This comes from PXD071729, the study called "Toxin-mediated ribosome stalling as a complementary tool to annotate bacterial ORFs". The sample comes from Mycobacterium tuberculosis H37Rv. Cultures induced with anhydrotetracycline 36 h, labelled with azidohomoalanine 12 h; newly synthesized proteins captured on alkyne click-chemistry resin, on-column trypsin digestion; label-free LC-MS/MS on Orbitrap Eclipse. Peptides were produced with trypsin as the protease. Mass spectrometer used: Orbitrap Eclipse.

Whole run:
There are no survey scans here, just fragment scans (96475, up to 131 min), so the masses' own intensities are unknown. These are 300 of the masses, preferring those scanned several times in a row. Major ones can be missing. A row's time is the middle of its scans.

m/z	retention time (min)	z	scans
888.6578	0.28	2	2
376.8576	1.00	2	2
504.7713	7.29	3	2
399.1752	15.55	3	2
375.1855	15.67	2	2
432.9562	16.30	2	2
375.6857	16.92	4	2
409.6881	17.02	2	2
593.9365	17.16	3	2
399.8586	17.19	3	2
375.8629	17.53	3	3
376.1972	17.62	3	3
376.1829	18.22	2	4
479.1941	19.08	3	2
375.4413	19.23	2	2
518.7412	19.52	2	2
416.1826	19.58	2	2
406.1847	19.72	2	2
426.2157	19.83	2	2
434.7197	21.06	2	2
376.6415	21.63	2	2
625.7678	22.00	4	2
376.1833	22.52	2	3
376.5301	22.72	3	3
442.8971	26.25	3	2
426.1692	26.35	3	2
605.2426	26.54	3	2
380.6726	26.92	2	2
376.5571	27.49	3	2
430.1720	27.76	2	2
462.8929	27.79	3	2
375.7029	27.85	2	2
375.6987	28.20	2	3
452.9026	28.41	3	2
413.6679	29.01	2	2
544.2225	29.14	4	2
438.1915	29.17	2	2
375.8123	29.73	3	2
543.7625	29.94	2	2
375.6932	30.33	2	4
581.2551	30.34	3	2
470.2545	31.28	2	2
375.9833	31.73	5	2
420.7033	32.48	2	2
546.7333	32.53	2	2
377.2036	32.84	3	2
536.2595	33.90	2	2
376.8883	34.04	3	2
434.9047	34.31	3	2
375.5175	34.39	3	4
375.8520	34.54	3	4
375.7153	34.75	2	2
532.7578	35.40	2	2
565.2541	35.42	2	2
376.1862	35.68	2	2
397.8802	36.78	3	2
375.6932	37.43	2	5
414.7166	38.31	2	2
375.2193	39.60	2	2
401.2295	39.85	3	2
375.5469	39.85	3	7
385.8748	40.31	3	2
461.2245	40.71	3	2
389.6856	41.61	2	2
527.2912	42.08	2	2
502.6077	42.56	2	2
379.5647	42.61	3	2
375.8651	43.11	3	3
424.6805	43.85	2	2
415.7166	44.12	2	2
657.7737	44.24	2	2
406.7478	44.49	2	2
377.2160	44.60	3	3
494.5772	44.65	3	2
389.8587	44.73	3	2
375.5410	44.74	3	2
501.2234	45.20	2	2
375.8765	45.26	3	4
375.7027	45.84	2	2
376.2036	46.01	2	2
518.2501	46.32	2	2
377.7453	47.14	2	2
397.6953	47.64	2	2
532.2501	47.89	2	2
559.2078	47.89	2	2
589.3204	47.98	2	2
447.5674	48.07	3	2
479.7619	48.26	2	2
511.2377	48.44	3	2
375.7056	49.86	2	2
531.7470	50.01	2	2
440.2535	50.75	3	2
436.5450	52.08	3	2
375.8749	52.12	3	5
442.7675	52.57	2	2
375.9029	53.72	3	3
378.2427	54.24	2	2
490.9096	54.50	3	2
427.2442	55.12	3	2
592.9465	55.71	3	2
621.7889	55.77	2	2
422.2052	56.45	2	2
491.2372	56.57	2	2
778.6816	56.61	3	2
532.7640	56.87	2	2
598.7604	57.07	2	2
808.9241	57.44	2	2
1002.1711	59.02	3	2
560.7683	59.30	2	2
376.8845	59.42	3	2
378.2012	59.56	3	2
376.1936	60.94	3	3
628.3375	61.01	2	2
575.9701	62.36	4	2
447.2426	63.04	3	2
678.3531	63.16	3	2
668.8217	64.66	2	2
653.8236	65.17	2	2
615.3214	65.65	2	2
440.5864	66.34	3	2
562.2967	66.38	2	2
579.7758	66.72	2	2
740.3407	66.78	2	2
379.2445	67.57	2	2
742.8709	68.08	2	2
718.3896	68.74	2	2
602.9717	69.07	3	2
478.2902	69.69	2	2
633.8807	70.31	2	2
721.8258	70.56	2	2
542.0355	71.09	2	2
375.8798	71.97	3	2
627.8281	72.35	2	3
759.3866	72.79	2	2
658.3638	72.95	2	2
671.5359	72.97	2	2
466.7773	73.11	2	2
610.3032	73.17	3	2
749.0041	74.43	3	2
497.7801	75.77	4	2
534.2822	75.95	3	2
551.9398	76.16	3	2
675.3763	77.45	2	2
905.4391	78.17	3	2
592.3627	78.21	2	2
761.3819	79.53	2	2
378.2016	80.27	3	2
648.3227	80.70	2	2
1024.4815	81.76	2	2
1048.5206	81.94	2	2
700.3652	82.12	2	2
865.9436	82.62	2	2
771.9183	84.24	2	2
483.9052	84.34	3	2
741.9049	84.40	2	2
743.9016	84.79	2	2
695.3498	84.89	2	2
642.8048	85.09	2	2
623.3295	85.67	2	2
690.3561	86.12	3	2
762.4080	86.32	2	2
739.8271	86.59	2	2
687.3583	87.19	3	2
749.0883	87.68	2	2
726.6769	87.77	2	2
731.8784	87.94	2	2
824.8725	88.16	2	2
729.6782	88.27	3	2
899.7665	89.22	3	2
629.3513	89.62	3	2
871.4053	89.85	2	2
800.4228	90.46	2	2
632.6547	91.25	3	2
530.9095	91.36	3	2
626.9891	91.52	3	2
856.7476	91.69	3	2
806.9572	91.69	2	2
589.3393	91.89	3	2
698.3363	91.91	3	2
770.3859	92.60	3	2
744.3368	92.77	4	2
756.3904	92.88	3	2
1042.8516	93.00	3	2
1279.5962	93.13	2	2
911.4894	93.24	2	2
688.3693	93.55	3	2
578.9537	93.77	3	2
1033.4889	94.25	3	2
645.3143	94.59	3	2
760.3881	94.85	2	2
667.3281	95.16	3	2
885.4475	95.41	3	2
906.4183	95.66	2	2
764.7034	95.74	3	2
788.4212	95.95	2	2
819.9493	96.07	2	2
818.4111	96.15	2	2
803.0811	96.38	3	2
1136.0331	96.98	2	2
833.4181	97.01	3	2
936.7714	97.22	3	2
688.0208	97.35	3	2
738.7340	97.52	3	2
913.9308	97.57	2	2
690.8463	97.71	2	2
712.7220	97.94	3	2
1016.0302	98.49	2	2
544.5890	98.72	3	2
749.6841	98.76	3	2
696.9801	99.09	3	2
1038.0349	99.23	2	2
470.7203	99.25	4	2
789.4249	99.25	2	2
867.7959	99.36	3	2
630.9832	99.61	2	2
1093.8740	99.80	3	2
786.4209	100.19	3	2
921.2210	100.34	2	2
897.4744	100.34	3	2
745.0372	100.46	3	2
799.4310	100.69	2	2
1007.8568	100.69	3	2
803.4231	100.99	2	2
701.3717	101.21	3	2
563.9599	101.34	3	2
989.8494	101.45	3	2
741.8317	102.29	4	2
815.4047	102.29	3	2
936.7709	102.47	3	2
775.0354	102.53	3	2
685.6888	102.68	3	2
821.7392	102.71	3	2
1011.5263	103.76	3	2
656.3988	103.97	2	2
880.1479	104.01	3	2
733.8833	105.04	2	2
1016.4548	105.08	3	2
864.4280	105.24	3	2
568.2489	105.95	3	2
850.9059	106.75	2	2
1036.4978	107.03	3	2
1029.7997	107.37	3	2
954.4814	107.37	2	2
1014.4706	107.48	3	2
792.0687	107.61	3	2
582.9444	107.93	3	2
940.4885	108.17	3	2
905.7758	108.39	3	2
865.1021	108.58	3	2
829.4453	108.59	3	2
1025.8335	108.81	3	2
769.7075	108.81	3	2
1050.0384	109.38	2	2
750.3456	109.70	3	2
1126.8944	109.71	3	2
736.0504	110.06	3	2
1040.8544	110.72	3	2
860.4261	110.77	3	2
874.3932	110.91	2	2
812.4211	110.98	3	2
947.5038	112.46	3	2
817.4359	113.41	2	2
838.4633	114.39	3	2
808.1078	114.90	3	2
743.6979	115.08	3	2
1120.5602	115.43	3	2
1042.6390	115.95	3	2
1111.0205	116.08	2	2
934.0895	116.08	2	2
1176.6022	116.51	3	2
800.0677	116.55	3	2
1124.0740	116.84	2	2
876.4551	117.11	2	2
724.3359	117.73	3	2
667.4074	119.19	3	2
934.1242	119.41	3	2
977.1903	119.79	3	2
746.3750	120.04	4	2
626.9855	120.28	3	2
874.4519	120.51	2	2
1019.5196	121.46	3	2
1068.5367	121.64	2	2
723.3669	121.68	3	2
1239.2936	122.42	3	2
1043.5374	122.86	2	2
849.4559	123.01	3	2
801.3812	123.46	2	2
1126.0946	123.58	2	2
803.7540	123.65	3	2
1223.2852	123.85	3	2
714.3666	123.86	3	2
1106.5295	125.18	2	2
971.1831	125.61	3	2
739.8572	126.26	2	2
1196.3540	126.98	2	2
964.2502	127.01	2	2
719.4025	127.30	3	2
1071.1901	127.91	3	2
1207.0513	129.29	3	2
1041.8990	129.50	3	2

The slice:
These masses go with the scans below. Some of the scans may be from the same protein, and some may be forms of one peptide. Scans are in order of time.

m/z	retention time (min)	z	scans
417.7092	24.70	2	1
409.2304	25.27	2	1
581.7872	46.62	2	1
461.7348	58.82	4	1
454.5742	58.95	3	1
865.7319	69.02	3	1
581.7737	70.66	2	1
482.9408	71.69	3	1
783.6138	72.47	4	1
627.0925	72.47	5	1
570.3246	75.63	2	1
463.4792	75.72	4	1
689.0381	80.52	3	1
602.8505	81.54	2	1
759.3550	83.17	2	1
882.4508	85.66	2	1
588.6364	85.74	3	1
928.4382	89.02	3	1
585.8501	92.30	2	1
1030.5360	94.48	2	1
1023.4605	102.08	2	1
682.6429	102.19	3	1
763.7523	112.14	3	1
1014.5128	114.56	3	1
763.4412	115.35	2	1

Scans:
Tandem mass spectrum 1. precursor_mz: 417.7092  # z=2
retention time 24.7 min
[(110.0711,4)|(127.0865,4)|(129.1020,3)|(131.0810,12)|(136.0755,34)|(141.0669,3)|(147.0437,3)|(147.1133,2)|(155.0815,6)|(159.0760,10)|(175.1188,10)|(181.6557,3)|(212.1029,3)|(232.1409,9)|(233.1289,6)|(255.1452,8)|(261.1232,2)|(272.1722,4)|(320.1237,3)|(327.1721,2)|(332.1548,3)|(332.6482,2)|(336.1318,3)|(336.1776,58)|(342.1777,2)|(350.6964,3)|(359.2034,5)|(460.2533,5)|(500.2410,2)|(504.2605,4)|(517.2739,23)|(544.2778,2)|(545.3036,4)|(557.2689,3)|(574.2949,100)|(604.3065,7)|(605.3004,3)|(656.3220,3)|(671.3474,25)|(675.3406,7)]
Matches:
1. YPGGTSPR: near certain, 99%
Source protein: Alpha-keto-acid decarboxylase (kdc, P9WG37)
Fragment assignments: 127.0865 (int PG-CO); 131.0810 (int GT-CO); 136.0755 (imm. Y); 141.0669 (int GT-H2O); 155.0815 (int PG); 159.0760 (int GT); 175.1188 (y1); 212.1029 (int PGG); 233.1289 (a2); 255.1452 (y2-NH3); 261.1232 (b2); 272.1722 (y2); 327.1721 (y7-H2O(2+)); 336.1776 (y7(2+)); 342.1777 (y3-NH3); 359.2034 (y3); 460.2533 (y4); 517.2739 (y5); 557.2689 (y6-NH3); 574.2949 (y6); 671.3474 (y7)

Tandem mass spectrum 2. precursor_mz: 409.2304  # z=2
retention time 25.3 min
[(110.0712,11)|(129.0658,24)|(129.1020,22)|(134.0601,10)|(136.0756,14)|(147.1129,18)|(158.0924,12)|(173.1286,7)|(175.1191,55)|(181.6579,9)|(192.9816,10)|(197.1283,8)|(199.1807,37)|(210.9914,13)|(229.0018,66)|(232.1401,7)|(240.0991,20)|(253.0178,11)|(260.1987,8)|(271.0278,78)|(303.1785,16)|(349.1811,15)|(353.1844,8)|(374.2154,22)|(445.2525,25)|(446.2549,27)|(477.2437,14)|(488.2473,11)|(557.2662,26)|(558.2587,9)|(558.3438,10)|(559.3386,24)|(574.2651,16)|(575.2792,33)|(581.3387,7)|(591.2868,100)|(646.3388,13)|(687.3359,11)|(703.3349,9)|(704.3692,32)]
Matches:
1. LLNQSSR: near certain, 99%
Source protein: Putative cardiolipin synthase (pgsA2, P9WPG5)
Fragment assignments: 158.0924 (y1-NH3); 175.1191 (y1); 199.1807 (a2); 349.1811 (y3); 477.2437 (y4); 574.2651 (y5-NH3); 591.2868 (y5); 687.3359 (y6-NH3); 704.3692 (y6)

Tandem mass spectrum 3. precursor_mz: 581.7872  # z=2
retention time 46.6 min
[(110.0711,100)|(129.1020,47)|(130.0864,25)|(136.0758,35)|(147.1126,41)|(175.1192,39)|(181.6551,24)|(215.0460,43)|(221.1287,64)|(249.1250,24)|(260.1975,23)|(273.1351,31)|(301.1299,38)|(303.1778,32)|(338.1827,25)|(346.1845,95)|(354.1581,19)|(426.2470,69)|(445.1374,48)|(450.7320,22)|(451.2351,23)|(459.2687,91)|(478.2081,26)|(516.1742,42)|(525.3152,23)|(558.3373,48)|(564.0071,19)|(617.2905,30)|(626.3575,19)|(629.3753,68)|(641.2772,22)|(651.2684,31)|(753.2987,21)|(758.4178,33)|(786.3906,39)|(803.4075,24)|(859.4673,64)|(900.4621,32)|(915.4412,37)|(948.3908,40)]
Matches: unassigned
Some peaks fit a peptide that may have been co-isolated: TFEC(cam)TVPPGR (2+), giving 175.1192 (y1); 249.1250 (b2); 426.2470 (y4); 525.3152 (y5); 626.3575 (y6); 786.3906 (y7); 915.4412 (y8)

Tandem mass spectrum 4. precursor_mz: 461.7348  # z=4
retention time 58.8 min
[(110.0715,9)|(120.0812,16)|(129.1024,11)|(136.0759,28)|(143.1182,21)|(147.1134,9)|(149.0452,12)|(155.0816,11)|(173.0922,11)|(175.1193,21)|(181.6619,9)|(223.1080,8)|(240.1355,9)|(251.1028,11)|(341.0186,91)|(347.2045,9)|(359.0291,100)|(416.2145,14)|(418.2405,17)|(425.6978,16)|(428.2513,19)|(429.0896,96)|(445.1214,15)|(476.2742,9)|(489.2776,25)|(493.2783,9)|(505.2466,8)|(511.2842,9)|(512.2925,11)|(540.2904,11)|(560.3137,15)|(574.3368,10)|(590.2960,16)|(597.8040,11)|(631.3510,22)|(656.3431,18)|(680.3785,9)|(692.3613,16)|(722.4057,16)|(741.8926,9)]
Matches:
1. SSDAVTLRPDHSLGMTR as its M+1 isotope: likely, 75%
Source protein: peptide-methionine (R)-S-oxide reductase (msrB, I6YA00), if the peptide is right
Fragment assignments: 110.0715 (imm. H); 175.1193 (y1); 590.2960 (b11(2+)); 692.3613 (y12(2+)); 741.8926 (y13(2+))

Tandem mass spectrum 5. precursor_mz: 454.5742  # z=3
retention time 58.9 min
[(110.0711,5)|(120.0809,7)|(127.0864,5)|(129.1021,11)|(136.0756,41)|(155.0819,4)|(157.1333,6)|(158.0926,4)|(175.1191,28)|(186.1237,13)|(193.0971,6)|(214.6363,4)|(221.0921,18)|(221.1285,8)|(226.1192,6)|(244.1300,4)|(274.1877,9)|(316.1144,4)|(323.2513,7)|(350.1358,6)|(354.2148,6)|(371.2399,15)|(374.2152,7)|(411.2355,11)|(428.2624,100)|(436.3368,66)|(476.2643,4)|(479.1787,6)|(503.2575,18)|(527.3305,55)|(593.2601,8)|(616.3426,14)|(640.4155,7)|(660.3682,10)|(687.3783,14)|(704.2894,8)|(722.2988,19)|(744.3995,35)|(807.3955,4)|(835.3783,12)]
Matches:
1. DKYGEELVGPVR: near certain, 99%
Source protein: Cytochrome c oxidase subunit 2 (ctaC, P9WP69)
Fragment assignments: 127.0864 (int GP-CO); 136.0756 (imm. Y); 155.0819 (int GP); 158.0926 (y1-NH3); 175.1191 (y1); 186.1237 (y3(2+)); 193.0971 (int YG-CO); 214.6363 (y4(2+)); 221.0921 (int YG); 226.1192 (b2-H2O); 244.1300 (b2); 274.1877 (y2); 316.1144 (int GEE); 350.1358 (int YGE); 354.2148 (y3-NH3); 371.2399 (y3); 411.2355 (y4-NH3); 428.2624 (y4); 479.1787 (int YGEE); 527.3305 (y5); 593.2601 (b5); 640.4155 (y6); 704.2894 (b6-H2O); 722.2988 (b6); 835.3783 (b7)

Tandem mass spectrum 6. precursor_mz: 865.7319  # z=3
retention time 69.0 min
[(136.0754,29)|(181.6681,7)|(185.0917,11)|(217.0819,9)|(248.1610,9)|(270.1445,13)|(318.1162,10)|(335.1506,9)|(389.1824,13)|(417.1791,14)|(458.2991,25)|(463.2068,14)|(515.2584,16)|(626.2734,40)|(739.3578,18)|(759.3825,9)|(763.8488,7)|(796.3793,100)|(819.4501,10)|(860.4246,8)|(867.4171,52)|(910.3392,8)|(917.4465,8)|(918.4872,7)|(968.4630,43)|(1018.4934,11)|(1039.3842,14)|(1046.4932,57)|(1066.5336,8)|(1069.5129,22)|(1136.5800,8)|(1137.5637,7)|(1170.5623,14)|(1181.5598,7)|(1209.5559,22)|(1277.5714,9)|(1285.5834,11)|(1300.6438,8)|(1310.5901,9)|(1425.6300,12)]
Matches:
1. AGTERPFTGEYTDTTTAGIYQC(cam)R: near certain, 99%
Source protein: peptide-methionine (R)-S-oxide reductase (msrB, I6YA00)
Fragment assignments: 136.0754 (imm. Y); 217.0819 (int TD); 335.1506 (y2); 463.2068 (y3); 515.2584 (b5); 626.2734 (y4); 739.3578 (y5); 759.3825 (b7); 763.8488 (b14(2+)); 796.3793 (y6); 860.4246 (b8); 867.4171 (y7); 917.4465 (b9); 968.4630 (y8); 1018.4934 (a10); 1046.4932 (b10); 1069.5129 (y9); 1170.5623 (y10); 1181.5598 (a11); 1209.5559 (b11); 1285.5834 (y11); 1425.6300 (b13)

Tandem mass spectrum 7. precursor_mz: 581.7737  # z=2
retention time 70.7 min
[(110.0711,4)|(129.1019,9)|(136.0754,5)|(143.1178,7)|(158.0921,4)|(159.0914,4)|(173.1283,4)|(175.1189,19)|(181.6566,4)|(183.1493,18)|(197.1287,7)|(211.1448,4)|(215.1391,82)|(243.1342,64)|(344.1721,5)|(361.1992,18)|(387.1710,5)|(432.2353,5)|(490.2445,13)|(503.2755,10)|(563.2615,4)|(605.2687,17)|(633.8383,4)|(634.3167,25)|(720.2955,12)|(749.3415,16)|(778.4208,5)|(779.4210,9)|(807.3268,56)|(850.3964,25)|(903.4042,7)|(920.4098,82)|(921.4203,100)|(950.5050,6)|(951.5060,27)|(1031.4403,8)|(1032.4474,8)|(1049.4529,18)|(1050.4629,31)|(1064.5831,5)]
Matches:
1. LELSDDEWR: near certain, 99%
Source protein: peptide-methionine (R)-S-oxide reductase (msrB, I6YA00)
Fragment assignments: 158.0921 (y1-NH3); 159.0914 (imm. W); 175.1189 (y1); 215.1391 (a2); 243.1342 (b2); 344.1721 (y2-NH3); 361.1992 (y2); 490.2445 (y3); 605.2687 (y4); 720.2955 (y5); 807.3268 (y6); 920.4098 (y7); 1031.4403 (y8-H2O); 1032.4474 (y8-H2O isotope); 1049.4529 (y8)
Probably co-isolated: IEATDMAAWR (2+), giving 432.2353 (y3); 503.2755 (y4); 634.3167 (y5); 749.3415 (y6); 921.4203 (y8); 1050.4629 (y9)

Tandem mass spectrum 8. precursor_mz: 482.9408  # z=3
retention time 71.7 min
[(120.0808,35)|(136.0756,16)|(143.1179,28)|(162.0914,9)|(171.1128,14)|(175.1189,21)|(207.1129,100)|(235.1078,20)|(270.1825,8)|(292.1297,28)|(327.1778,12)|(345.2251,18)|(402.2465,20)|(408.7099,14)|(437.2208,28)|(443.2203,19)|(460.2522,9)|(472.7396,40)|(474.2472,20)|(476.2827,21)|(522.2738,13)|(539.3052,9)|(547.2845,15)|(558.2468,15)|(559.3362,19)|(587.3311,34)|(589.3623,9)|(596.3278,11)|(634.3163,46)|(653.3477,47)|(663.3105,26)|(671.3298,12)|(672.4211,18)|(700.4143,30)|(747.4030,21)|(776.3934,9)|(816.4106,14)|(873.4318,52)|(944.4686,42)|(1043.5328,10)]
Matches:
1. RPGYILLSSDVAR: near certain, 99%
Source protein: Alpha-keto-acid decarboxylase (kdc, P9WG37)
Fragment assignments: 136.0756 (imm. Y); 175.1189 (y1); 345.2251 (y3); 460.2522 (y4); 474.2472 (b4); 547.2845 (y5); 559.3362 (a5); 587.3311 (b5); 634.3163 (y6); 672.4211 (a6); 700.4143 (b6); 747.4030 (y7)
Probably co-isolated: SFGIVAGYGGHGIGR (3+), giving 235.1078 (b2); 292.1297 (b3); 402.2465 (y4); 539.3052 (y5); 596.3278 (y6); 653.3477 (y7); 816.4106 (y8); 873.4318 (y9); 944.4686 (y10); 1043.5328 (y11)

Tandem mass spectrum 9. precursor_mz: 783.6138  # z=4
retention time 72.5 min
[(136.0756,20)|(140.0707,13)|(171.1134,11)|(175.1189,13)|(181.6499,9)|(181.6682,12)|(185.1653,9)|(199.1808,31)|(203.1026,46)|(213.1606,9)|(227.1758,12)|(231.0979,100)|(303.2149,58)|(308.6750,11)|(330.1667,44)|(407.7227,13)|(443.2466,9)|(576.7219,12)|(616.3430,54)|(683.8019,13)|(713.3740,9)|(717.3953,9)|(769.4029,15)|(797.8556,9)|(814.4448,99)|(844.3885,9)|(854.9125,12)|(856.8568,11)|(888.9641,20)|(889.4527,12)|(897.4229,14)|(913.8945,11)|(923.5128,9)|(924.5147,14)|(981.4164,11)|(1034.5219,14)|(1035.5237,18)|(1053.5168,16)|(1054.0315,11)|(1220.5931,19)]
Matches:
1. TEVLC(cam)ANC(cam)DSHLGHVFAGEGYPTPTDKR: very likely, 90%
Source protein: peptide-methionine (R)-S-oxide reductase (msrB, I6YA00)
Fragment assignments: 136.0756 (imm. Y); 171.1134 (int LG); 175.1189 (y1); 185.1653 (int VL-CO); 203.1026 (a2); 213.1606 (int VL); 231.0979 (b2); 303.2149 (y2); 308.6750 (y5(2+)); 330.1667 (b3); 407.7227 (y7(2+)); 443.2466 (b4); 616.3430 (y5); 717.3953 (y6); 814.4448 (y7); 1034.5219 (y9); 1035.5237 (y9 isotope); 1220.5931 (y11)

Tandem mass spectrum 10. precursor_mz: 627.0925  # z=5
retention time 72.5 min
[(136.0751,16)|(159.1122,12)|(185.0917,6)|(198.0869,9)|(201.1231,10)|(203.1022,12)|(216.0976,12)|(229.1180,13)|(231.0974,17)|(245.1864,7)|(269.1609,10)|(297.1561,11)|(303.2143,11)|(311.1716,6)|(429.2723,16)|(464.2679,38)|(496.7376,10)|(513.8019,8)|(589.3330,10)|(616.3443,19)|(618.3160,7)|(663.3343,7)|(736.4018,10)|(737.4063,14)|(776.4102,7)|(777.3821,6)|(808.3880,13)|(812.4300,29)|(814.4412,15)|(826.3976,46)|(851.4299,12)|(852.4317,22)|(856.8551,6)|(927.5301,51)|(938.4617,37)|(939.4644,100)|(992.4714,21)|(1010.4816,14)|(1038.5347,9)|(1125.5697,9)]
Same neutral mass as scan 9, at another charge and at about the same time. Recurring here: that scan's b2, y2, y5 and y7.
Matches:
1. TEVLC(cam)ANC(cam)DSHLGHVFAGEGYPTPTDKR: toss-up, 60%
Source protein: peptide-methionine (R)-S-oxide reductase (msrB, I6YA00), if the peptide is right
Fragment assignments: 136.0751 (imm. Y); 203.1022 (a2); 231.0974 (b2); 303.2143 (y2); 616.3443 (y5); 814.4412 (y7)
Probably co-isolated: GASVSDFAEITR (2+), giving 216.0976 (b3); 589.3330 (y5); 736.4018 (y6); 851.4299 (y7); 938.4617 (y8)

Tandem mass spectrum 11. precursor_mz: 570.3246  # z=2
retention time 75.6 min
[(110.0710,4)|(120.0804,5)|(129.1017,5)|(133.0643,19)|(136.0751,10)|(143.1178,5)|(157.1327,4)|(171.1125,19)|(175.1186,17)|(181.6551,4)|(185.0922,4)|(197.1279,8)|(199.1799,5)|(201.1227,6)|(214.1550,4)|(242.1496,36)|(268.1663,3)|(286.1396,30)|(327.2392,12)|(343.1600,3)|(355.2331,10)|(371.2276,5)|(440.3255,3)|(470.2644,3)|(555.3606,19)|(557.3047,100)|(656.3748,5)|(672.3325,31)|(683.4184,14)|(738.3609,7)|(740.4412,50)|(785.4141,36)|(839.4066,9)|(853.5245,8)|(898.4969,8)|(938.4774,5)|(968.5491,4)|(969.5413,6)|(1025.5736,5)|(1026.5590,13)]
Matches:
1. LGALLDPAVDR: near certain, 99%
Source protein: Putative cardiolipin synthase (pgsA2, P9WPG5)
Fragment assignments: 143.1178 (a2); 171.1125 (b2); 175.1186 (y1); 214.1550 (a3); 242.1496 (b3); 268.1663 (int PAV); 327.2392 (a4); 355.2331 (b4); 557.3047 (y5); 672.3325 (y6); 785.4141 (y7); 898.4969 (y8); 969.5413 (y9); 1026.5590 (y10)
Probably co-isolated: LGDLGGAPAVLR (2+), giving 286.1396 (b3); 555.3606 (y5); 683.4184 (y7); 740.4412 (y8); 853.5245 (y9); 968.5491 (y10); 1025.5736 (y11)

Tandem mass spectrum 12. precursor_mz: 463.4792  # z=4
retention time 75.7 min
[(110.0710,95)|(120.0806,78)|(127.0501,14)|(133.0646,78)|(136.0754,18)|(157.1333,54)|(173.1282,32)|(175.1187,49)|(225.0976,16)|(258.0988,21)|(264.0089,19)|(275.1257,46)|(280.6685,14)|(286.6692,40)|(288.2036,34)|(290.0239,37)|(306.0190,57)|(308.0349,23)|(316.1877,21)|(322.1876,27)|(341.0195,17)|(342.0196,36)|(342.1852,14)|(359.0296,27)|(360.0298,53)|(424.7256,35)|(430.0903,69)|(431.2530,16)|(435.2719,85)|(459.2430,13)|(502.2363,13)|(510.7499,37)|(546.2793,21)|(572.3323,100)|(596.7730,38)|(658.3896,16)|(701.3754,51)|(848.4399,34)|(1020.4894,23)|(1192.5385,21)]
Matches:
1. ALHHSLGDGDFEHFLR: near certain, 99%
Source protein: Alpha-keto-acid decarboxylase (kdc, P9WG37)
Fragment assignments: 110.0710 (imm. H); 120.0806 (imm. F); 157.1333 (a2); 175.1187 (y1); 225.0976 (int HS); 275.1257 (int HH); 286.6692 (y4(2+)); 288.2036 (y2); 322.1876 (b3); 342.1852 (y5-H2O(2+)); 424.7256 (y6(2+)); 431.2530 (a4); 435.2719 (y3); 459.2430 (b4); 502.2363 (b10(2+)); 510.7499 (y8(2+)); 546.2793 (b5); 572.3323 (y4); 596.7730 (y10(2+)); 701.3754 (y5); 848.4399 (y6); 1020.4894 (y8); 1192.5385 (y10)

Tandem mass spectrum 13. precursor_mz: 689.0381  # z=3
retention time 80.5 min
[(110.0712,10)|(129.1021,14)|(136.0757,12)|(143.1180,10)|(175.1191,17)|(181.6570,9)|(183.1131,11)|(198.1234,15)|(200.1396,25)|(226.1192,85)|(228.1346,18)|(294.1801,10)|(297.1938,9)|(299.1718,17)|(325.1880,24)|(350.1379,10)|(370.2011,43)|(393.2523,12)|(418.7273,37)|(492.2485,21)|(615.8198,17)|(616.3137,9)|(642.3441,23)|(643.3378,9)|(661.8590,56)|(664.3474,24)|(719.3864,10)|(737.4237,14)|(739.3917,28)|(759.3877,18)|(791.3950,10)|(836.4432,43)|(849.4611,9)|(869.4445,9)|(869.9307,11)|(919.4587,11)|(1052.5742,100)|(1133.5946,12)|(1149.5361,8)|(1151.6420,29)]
Matches:
1. GISSPPVVPPPAEPPPAMPAR as its M+1 isotope: very likely, 90%
Source protein: Alpha-keto-acid decarboxylase (kdc, P9WG37)
Fragment assignments: 143.1180 (a2); 175.1191 (y1); 294.1801 (int PPV); 370.2011 (y7(2+)); 393.2523 (int PPVV); 418.7273 (y8(2+)); 492.2485 (int PPPAE); 615.8198 (y12(2+)); 642.3441 (y6); 664.3474 (y13(2+)); 737.4237 (b8); 739.3917 (y7); 836.4432 (y8); 1133.5946 (y11)

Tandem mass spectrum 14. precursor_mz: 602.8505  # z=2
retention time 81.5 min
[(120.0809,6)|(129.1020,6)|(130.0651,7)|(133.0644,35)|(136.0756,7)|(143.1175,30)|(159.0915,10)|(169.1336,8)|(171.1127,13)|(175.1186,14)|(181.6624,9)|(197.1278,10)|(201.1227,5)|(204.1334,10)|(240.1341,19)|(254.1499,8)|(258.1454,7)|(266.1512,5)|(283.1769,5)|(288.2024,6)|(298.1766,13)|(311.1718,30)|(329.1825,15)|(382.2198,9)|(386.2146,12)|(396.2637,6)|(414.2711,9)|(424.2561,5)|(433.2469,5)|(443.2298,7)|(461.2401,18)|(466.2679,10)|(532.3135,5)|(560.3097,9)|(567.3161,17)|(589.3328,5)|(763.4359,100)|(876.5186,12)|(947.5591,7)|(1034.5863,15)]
Matches:
1. GLSALPVTYVGK: near certain, 99%
Source protein: Putative cardiolipin synthase (pgsA2, P9WPG5)
Fragment assignments: 129.1020 (y1-H2O); 136.0756 (imm. Y); 143.1175 (a2); 169.1336 (int PV-CO); 171.1127 (b2); 197.1278 (int PV); 201.1227 (int LS); 204.1334 (y2); 240.1341 (b3-H2O); 258.1454 (b3); 298.1766 (int PVT); 311.1718 (b4-H2O); 329.1825 (b4); 382.2198 (y7(2+)); 424.2561 (b5-H2O); 461.2401 (int PVTY); 466.2679 (y4); 560.3097 (int PVTYV); 567.3161 (y5); 763.4359 (y7); 876.5186 (y8); 947.5591 (y9); 1034.5863 (y10)

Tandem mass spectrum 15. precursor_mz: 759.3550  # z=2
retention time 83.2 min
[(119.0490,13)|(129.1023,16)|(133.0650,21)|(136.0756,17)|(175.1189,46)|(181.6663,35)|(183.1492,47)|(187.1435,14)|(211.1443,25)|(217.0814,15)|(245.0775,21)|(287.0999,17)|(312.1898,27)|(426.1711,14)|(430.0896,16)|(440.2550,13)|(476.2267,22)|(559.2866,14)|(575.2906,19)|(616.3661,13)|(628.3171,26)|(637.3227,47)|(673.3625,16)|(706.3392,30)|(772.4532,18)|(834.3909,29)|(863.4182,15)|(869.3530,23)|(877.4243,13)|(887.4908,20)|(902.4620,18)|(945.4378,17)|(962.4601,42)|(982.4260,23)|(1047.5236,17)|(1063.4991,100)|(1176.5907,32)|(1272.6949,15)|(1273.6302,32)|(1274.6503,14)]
Matches:
1. DEPLTQQMVWDR: near certain, 99%
Source protein: Alpha-keto-acid decarboxylase (kdc, P9WG37)
Fragment assignments: 175.1189 (y1); 183.1492 (int PL-CO); 211.1443 (int PL); 217.0814 (a2); 245.0775 (b2); 312.1898 (int PLT); 476.2267 (y3); 575.2906 (y4); 628.3171 (y10-H2O(2+)); 637.3227 (y10(2+)); 706.3392 (y5); 834.3909 (y6); 945.4378 (y7-NH3); 962.4601 (y7); 1063.4991 (y8); 1176.5907 (y9); 1273.6302 (y10)

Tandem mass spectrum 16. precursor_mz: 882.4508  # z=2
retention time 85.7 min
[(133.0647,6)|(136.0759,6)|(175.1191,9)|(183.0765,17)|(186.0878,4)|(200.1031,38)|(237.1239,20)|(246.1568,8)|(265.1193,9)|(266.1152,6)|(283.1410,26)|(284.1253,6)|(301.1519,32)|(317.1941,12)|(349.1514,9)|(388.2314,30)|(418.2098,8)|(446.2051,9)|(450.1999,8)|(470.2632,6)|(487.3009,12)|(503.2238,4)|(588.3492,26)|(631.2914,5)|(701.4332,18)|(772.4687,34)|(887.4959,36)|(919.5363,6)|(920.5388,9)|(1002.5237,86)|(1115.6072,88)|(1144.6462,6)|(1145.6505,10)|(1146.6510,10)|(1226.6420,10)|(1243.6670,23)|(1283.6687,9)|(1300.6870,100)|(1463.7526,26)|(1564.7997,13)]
Matches:
1. AQTYGQLDDALTVAAAR: near certain, 99%
Source protein: Alpha-keto-acid decarboxylase (kdc, P9WG37)
Fragment assignments: 136.0759 (imm. Y); 175.1191 (y1); 183.0765 (b2-NH3); 186.0878 (int GQ); 200.1031 (b2); 237.1239 (int TY-CO); 246.1568 (y2); 265.1193 (int TY); 283.1410 (b3-H2O); 284.1253 (b3-NH3); 301.1519 (b3); 317.1941 (y3); 349.1514 (int YGQ); 388.2314 (y4); 446.2051 (b4-H2O); 450.1999 (int QTYG); 487.3009 (y5); 503.2238 (b5-H2O); 588.3492 (y6); 631.2914 (b6-H2O); 701.4332 (y7); 772.4687 (y8); 887.4959 (y9); 1002.5237 (y10); 1115.6072 (y11); 1226.6420 (y12-NH3); 1243.6670 (y12); 1283.6687 (y13-NH3); 1300.6870 (y13); 1463.7526 (y14); 1564.7997 (y15)

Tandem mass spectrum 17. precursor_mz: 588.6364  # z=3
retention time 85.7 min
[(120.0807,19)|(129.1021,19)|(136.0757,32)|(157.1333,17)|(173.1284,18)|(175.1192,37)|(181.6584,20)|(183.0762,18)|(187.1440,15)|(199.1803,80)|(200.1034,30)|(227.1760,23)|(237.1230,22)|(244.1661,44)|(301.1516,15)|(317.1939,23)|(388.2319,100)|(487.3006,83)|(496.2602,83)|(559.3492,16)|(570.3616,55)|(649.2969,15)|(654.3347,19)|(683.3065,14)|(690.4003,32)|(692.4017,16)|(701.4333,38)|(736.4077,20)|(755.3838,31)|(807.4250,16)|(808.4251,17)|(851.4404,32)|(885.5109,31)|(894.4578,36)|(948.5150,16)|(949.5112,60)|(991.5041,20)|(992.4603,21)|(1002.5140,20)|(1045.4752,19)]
Same neutral mass as scan 16, at another charge and at about the same time. Shared peaks include scan 16's b2, b3, y1, y3, y4, y5 and y7.
Matches:
1. AQTYGQLDDALTVAAAR: near certain, 99%
Source protein: Alpha-keto-acid decarboxylase (kdc, P9WG37)
Fragment assignments: 136.0757 (imm. Y); 175.1192 (y1); 183.0762 (b2-NH3); 200.1034 (b2); 301.1516 (b3); 317.1939 (y3); 388.2319 (y4); 487.3006 (y5); 649.2969 (b6); 701.4333 (y7)

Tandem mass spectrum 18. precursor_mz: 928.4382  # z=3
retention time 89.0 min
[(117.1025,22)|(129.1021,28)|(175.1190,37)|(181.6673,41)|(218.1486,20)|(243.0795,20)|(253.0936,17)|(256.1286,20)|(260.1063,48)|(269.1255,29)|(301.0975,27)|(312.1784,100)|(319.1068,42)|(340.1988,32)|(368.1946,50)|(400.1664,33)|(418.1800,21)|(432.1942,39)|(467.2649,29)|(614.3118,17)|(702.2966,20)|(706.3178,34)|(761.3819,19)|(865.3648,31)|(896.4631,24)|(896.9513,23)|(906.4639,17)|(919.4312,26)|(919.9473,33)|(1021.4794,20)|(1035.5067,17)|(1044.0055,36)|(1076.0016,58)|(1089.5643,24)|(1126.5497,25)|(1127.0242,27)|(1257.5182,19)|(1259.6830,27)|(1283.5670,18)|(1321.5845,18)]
Matches:
1. VC(cam)SALTPGNVVLADQGTSFYGM(ox)ADHR as its M+1 isotope: very likely, 90%
Source protein: Alpha-keto-acid decarboxylase (kdc, P9WG37)
Fragment assignments: 175.1190 (y1); 256.1286 (int TPG); 260.1063 (b2); 269.1255 (int PGN); 301.0975 (int C(cam)SA-H2O); 312.1784 (y2); 319.1068 (int C(cam)SA); 368.1946 (int PGNV); 400.1664 (b4-H2O); 418.1800 (b4); 432.1942 (int C(cam)SAL); 467.2649 (int PGNVV); 702.2966 (y6); 865.3648 (y7); 1044.0055 (y20-CH4SO(2+)); 1076.0016 (y20(2+)); 1321.5845 (y12-CH4SO)

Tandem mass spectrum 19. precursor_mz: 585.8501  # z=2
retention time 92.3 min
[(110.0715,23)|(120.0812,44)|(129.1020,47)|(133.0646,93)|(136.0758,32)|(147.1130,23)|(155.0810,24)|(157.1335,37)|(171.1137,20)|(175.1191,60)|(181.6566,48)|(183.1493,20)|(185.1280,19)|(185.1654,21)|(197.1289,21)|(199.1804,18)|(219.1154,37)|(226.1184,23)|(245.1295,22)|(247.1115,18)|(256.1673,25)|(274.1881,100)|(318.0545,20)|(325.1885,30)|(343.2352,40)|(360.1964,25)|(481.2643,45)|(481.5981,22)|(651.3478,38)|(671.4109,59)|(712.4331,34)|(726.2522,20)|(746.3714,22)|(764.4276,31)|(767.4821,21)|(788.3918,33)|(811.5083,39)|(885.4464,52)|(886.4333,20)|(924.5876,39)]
Matches:
1. M(ox)VLVEVVLPR: very likely, 90%
Source protein: Alpha-keto-acid decarboxylase (kdc, P9WG37)
Fragment assignments: 175.1191 (y1); 219.1154 (a2); 247.1115 (b2); 360.1964 (b3); 712.4331 (y6); 811.5083 (y7); 924.5876 (y8)

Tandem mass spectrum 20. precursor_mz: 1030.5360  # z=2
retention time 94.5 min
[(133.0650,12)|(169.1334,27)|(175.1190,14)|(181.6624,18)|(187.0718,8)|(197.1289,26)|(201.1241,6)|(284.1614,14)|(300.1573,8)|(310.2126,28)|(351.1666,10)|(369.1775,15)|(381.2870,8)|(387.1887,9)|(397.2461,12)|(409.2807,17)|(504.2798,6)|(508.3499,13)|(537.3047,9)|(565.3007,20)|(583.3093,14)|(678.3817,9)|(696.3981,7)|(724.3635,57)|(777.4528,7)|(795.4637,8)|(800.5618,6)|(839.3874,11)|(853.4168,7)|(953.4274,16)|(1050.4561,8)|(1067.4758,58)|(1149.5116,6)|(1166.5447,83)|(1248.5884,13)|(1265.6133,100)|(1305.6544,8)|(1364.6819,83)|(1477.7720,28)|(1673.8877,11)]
Matches:
1. EGLSPVIVVVNNDGYTVER: near certain, 99%
Source protein: Alpha-keto-acid decarboxylase (kdc, P9WG37)
Fragment assignments: 169.1334 (int PV-CO); 175.1190 (y1); 187.0718 (b2); 197.1289 (int PV); 201.1241 (int LS); 284.1614 (int SPV); 300.1573 (b3); 310.2126 (int PVI); 369.1775 (b4-H2O); 387.1887 (b4); 397.2461 (int LSPV); 409.2807 (int PVIV); 504.2798 (y4); 508.3499 (int PVIVV); 565.3007 (b6-H2O); 583.3093 (b6); 678.3817 (b7-H2O); 696.3981 (b7); 724.3635 (y6); 777.4528 (b8-H2O); 795.4637 (b8); 839.3874 (y7); 953.4274 (y8); 1050.4561 (y9-NH3); 1067.4758 (y9); 1149.5116 (y10-NH3); 1166.5447 (y10); 1248.5884 (y11-NH3); 1265.6133 (y11); 1364.6819 (y12); 1477.7720 (y13); 1673.8877 (y15)

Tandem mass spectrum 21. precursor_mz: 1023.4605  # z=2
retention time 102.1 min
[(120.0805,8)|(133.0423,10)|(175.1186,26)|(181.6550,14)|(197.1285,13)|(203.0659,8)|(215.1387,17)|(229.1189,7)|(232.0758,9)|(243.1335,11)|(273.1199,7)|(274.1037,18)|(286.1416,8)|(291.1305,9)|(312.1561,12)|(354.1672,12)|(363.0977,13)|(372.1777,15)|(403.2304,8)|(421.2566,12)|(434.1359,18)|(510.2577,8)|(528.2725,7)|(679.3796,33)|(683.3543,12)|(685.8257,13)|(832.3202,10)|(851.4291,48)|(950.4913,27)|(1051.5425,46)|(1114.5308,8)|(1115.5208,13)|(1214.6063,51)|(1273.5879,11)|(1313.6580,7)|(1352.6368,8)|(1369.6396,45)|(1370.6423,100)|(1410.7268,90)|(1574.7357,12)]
Matches:
1. SDAC(cam)SDPVYTVGDYLLDR: near certain, 99%
Source protein: Alpha-keto-acid decarboxylase (kdc, P9WG37)
Fragment assignments: 133.0423 (imm. C(cam)); 175.1186 (y1); 197.1285 (int PV); 203.0659 (b2); 229.1189 (int LD); 232.0758 (int AC(cam)); 273.1199 (y2-NH3); 274.1037 (b3); 312.1561 (int DPV); 363.0977 (int C(cam)SD); 403.2304 (y3); 434.1359 (b4); 679.3796 (y5); 832.3202 (b8); 851.4291 (y7); 950.4913 (y8); 1051.5425 (y9); 1214.6063 (y10); 1313.6580 (y11); 1410.7268 (y12)
Probably co-isolated: EIEVGFPSASQTDFDFVR (2+), giving 243.1335 (b2); 372.1777 (b3); 421.2566 (y3); 683.3543 (y5); 1369.6396 (y12)

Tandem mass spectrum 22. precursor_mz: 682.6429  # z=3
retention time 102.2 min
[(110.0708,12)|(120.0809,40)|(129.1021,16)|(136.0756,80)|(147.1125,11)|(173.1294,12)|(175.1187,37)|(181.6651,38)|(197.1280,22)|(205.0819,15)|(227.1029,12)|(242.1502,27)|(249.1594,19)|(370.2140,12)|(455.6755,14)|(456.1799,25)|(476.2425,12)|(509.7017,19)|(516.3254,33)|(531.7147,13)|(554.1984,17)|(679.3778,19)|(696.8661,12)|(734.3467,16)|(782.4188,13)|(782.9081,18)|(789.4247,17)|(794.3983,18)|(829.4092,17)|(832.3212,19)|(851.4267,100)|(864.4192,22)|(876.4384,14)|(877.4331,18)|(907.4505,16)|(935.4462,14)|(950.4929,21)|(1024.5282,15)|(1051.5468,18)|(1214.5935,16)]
Same neutral mass as scan 21, in a different charge state and at about the same time. Shared peaks include that scan's b8, y1, y5, y7, y8, y9 and y10.
Matches:
1. SDAC(cam)SDPVYTVGDYLLDR: very likely, 90%
Source protein: Alpha-keto-acid decarboxylase (kdc, P9WG37)
Fragment assignments: 136.0756 (imm. Y); 175.1187 (y1); 679.3778 (y5); 696.8661 (y12-H2O(2+)); 794.3983 (y6); 832.3212 (b8); 851.4267 (y7); 950.4929 (y8); 1051.5468 (y9); 1214.5935 (y10)

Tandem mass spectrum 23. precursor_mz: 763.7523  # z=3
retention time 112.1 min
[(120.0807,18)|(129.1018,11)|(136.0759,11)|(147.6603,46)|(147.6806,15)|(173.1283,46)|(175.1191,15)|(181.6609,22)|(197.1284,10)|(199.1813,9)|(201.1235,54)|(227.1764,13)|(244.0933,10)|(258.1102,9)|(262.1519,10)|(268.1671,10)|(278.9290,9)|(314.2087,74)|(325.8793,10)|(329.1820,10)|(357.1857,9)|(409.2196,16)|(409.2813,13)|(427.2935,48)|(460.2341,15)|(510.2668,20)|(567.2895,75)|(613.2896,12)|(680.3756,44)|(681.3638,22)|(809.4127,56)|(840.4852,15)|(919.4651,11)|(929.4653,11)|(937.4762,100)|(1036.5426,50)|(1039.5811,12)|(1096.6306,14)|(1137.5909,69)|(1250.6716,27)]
Matches:
1. TVLLIGDGAAQLTVQELGTFSR: near certain, 99%
Source protein: Alpha-keto-acid decarboxylase (kdc, P9WG37)
Fragment assignments: 120.0807 (imm. F); 173.1283 (a2); 175.1191 (y1); 199.1813 (int LL-CO); 201.1235 (b2); 227.1764 (int LL); 244.0933 (int DGA); 258.1102 (int QE); 262.1519 (y2); 314.2087 (b3); 329.1820 (int TVQ); 409.2196 (y3); 409.2813 (b4-H2O); 427.2935 (b4); 460.2341 (y8-H2O(2+)); 510.2668 (y4); 567.2895 (y5); 680.3756 (y6); 681.3638 (y12-NH3(2+)); 809.4127 (y7); 840.4852 (b9); 919.4651 (y8-H2O); 937.4762 (y8); 1036.5426 (y9); 1039.5811 (b11); 1137.5909 (y10); 1250.6716 (y11)

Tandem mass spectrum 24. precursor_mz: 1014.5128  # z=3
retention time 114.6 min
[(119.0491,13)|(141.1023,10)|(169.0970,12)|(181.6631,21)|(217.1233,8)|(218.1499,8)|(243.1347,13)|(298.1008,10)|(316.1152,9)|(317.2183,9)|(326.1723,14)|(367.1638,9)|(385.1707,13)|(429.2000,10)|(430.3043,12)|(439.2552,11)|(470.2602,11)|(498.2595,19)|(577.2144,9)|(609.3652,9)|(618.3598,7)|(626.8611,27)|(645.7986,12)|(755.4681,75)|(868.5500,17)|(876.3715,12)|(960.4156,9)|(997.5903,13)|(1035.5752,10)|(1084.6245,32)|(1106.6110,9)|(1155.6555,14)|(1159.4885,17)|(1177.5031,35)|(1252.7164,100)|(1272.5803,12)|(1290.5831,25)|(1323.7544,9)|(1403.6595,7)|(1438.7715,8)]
Matches:
1. ISGTDTDWTAELIEADAPASELPEVLVAK: near certain, 99%
Source protein: Uncharacterized protein (Rv0311, O07238)
Fragment assignments: 141.1023 (int AP-CO); 169.0970 (int AP); 218.1499 (y2); 243.1347 (int EL); 298.1008 (int EAD-H2O); 316.1152 (int EAD); 317.2183 (y3); 326.1723 (int PEV); 385.1707 (int PASE); 429.2000 (int IEAD); 430.3043 (y4); 439.2552 (int LPEV); 498.2595 (int PASEL); 626.8611 (y12(2+)); 755.4681 (y7); 868.5500 (y8); 876.3715 (b8); 997.5903 (y9); 1084.6245 (y10); 1155.6555 (y11); 1159.4885 (b11-H2O); 1177.5031 (b11); 1252.7164 (y12); 1272.5803 (b12-H2O); 1290.5831 (b12); 1323.7544 (y13); 1403.6595 (b13); 1438.7715 (y14)

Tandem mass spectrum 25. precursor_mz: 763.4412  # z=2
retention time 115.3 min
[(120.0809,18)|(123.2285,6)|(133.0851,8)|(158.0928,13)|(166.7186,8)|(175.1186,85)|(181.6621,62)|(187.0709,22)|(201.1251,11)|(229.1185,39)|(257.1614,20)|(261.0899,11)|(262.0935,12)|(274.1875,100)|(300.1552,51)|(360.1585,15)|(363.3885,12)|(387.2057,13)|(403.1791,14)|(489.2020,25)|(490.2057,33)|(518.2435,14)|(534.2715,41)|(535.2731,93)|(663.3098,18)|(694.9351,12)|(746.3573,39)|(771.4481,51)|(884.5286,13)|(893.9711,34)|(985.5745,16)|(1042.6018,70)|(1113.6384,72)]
Matches:
1. DALLAGTLPLLWSR: near certain, 99%
Source protein: Putative cardiolipin synthase (pgsA2, P9WPG5)
Fragment assignments: 158.0928 (y1-NH3); 175.1186 (y1); 187.0709 (b2); 300.1552 (b3); 771.4481 (y6); 884.5286 (y7); 985.5745 (y8); 1042.6018 (y9); 1113.6384 (y10)

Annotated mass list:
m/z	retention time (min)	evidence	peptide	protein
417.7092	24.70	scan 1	YPGGTSPR	kdc
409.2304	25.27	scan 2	LLNQSSR	pgsA2
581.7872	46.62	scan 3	unassigned	-
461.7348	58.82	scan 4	SSDAVTLRPDHSLGMTR as its M+1 isotope (uncertain)	msrB, if the peptide is right
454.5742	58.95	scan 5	DKYGEELVGPVR	ctaC
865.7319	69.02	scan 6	AGTERPFTGEYTDTTTAGIYQC(cam)R	msrB
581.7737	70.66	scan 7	LELSDDEWR	msrB
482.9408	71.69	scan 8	RPGYILLSSDVAR	kdc
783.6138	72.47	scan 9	TEVLC(cam)ANC(cam)DSHLGHVFAGEGYPTPTDKR	msrB
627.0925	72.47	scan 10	TEVLC(cam)ANC(cam)DSHLGHVFAGEGYPTPTDKR (uncertain)	msrB, if the peptide is right
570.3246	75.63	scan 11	LGALLDPAVDR	pgsA2
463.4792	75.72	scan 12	ALHHSLGDGDFEHFLR	kdc
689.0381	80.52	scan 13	GISSPPVVPPPAEPPPAMPAR as its M+1 isotope	kdc
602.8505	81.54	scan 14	GLSALPVTYVGK	pgsA2
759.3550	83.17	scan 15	DEPLTQQMVWDR	kdc
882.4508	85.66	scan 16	AQTYGQLDDALTVAAAR	kdc
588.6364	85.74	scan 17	AQTYGQLDDALTVAAAR	kdc
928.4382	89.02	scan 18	VC(cam)SALTPGNVVLADQGTSFYGM(ox)ADHR as its M+1 isotope	kdc
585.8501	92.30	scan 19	M(ox)VLVEVVLPR	kdc
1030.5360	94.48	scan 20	EGLSPVIVVVNNDGYTVER	kdc
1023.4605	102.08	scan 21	SDAC(cam)SDPVYTVGDYLLDR	kdc
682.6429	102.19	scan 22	SDAC(cam)SDPVYTVGDYLLDR	kdc
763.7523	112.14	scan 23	TVLLIGDGAAQLTVQELGTFSR	kdc
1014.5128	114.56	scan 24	ISGTDTDWTAELIEADAPASELPEVLVAK	Uncharacterized protein (O07238)
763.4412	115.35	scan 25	DALLAGTLPLLWSR	pgsA2

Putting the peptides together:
- Scans 1, 8, 12, 13, 15, 16, 17, 18, 19, 20, 21, 22 and 23: 11 peptides of Alpha-keto-acid decarboxylase (kdc, P9WG37). These scans cover residues 6-23, 122-137, 170-182, 195-202, 347-405, 440-480, 514-530 and 534-543 of its 560 residues.
- Scans 2, 11, 14 and 25: 4 peptides of Putative cardiolipin synthase (pgsA2, P9WPG5). These scans cover residues 61-78 and 106-131 of its 209 residues.
- Scans 6, 7 and 9: 3 peptides of peptide-methionine (R)-S-oxide reductase (msrB, I6YA00). These scans cover residues 6-14, 28-50 and 94-121 of its 136 residues. Scans 4 and 10 may belong here too.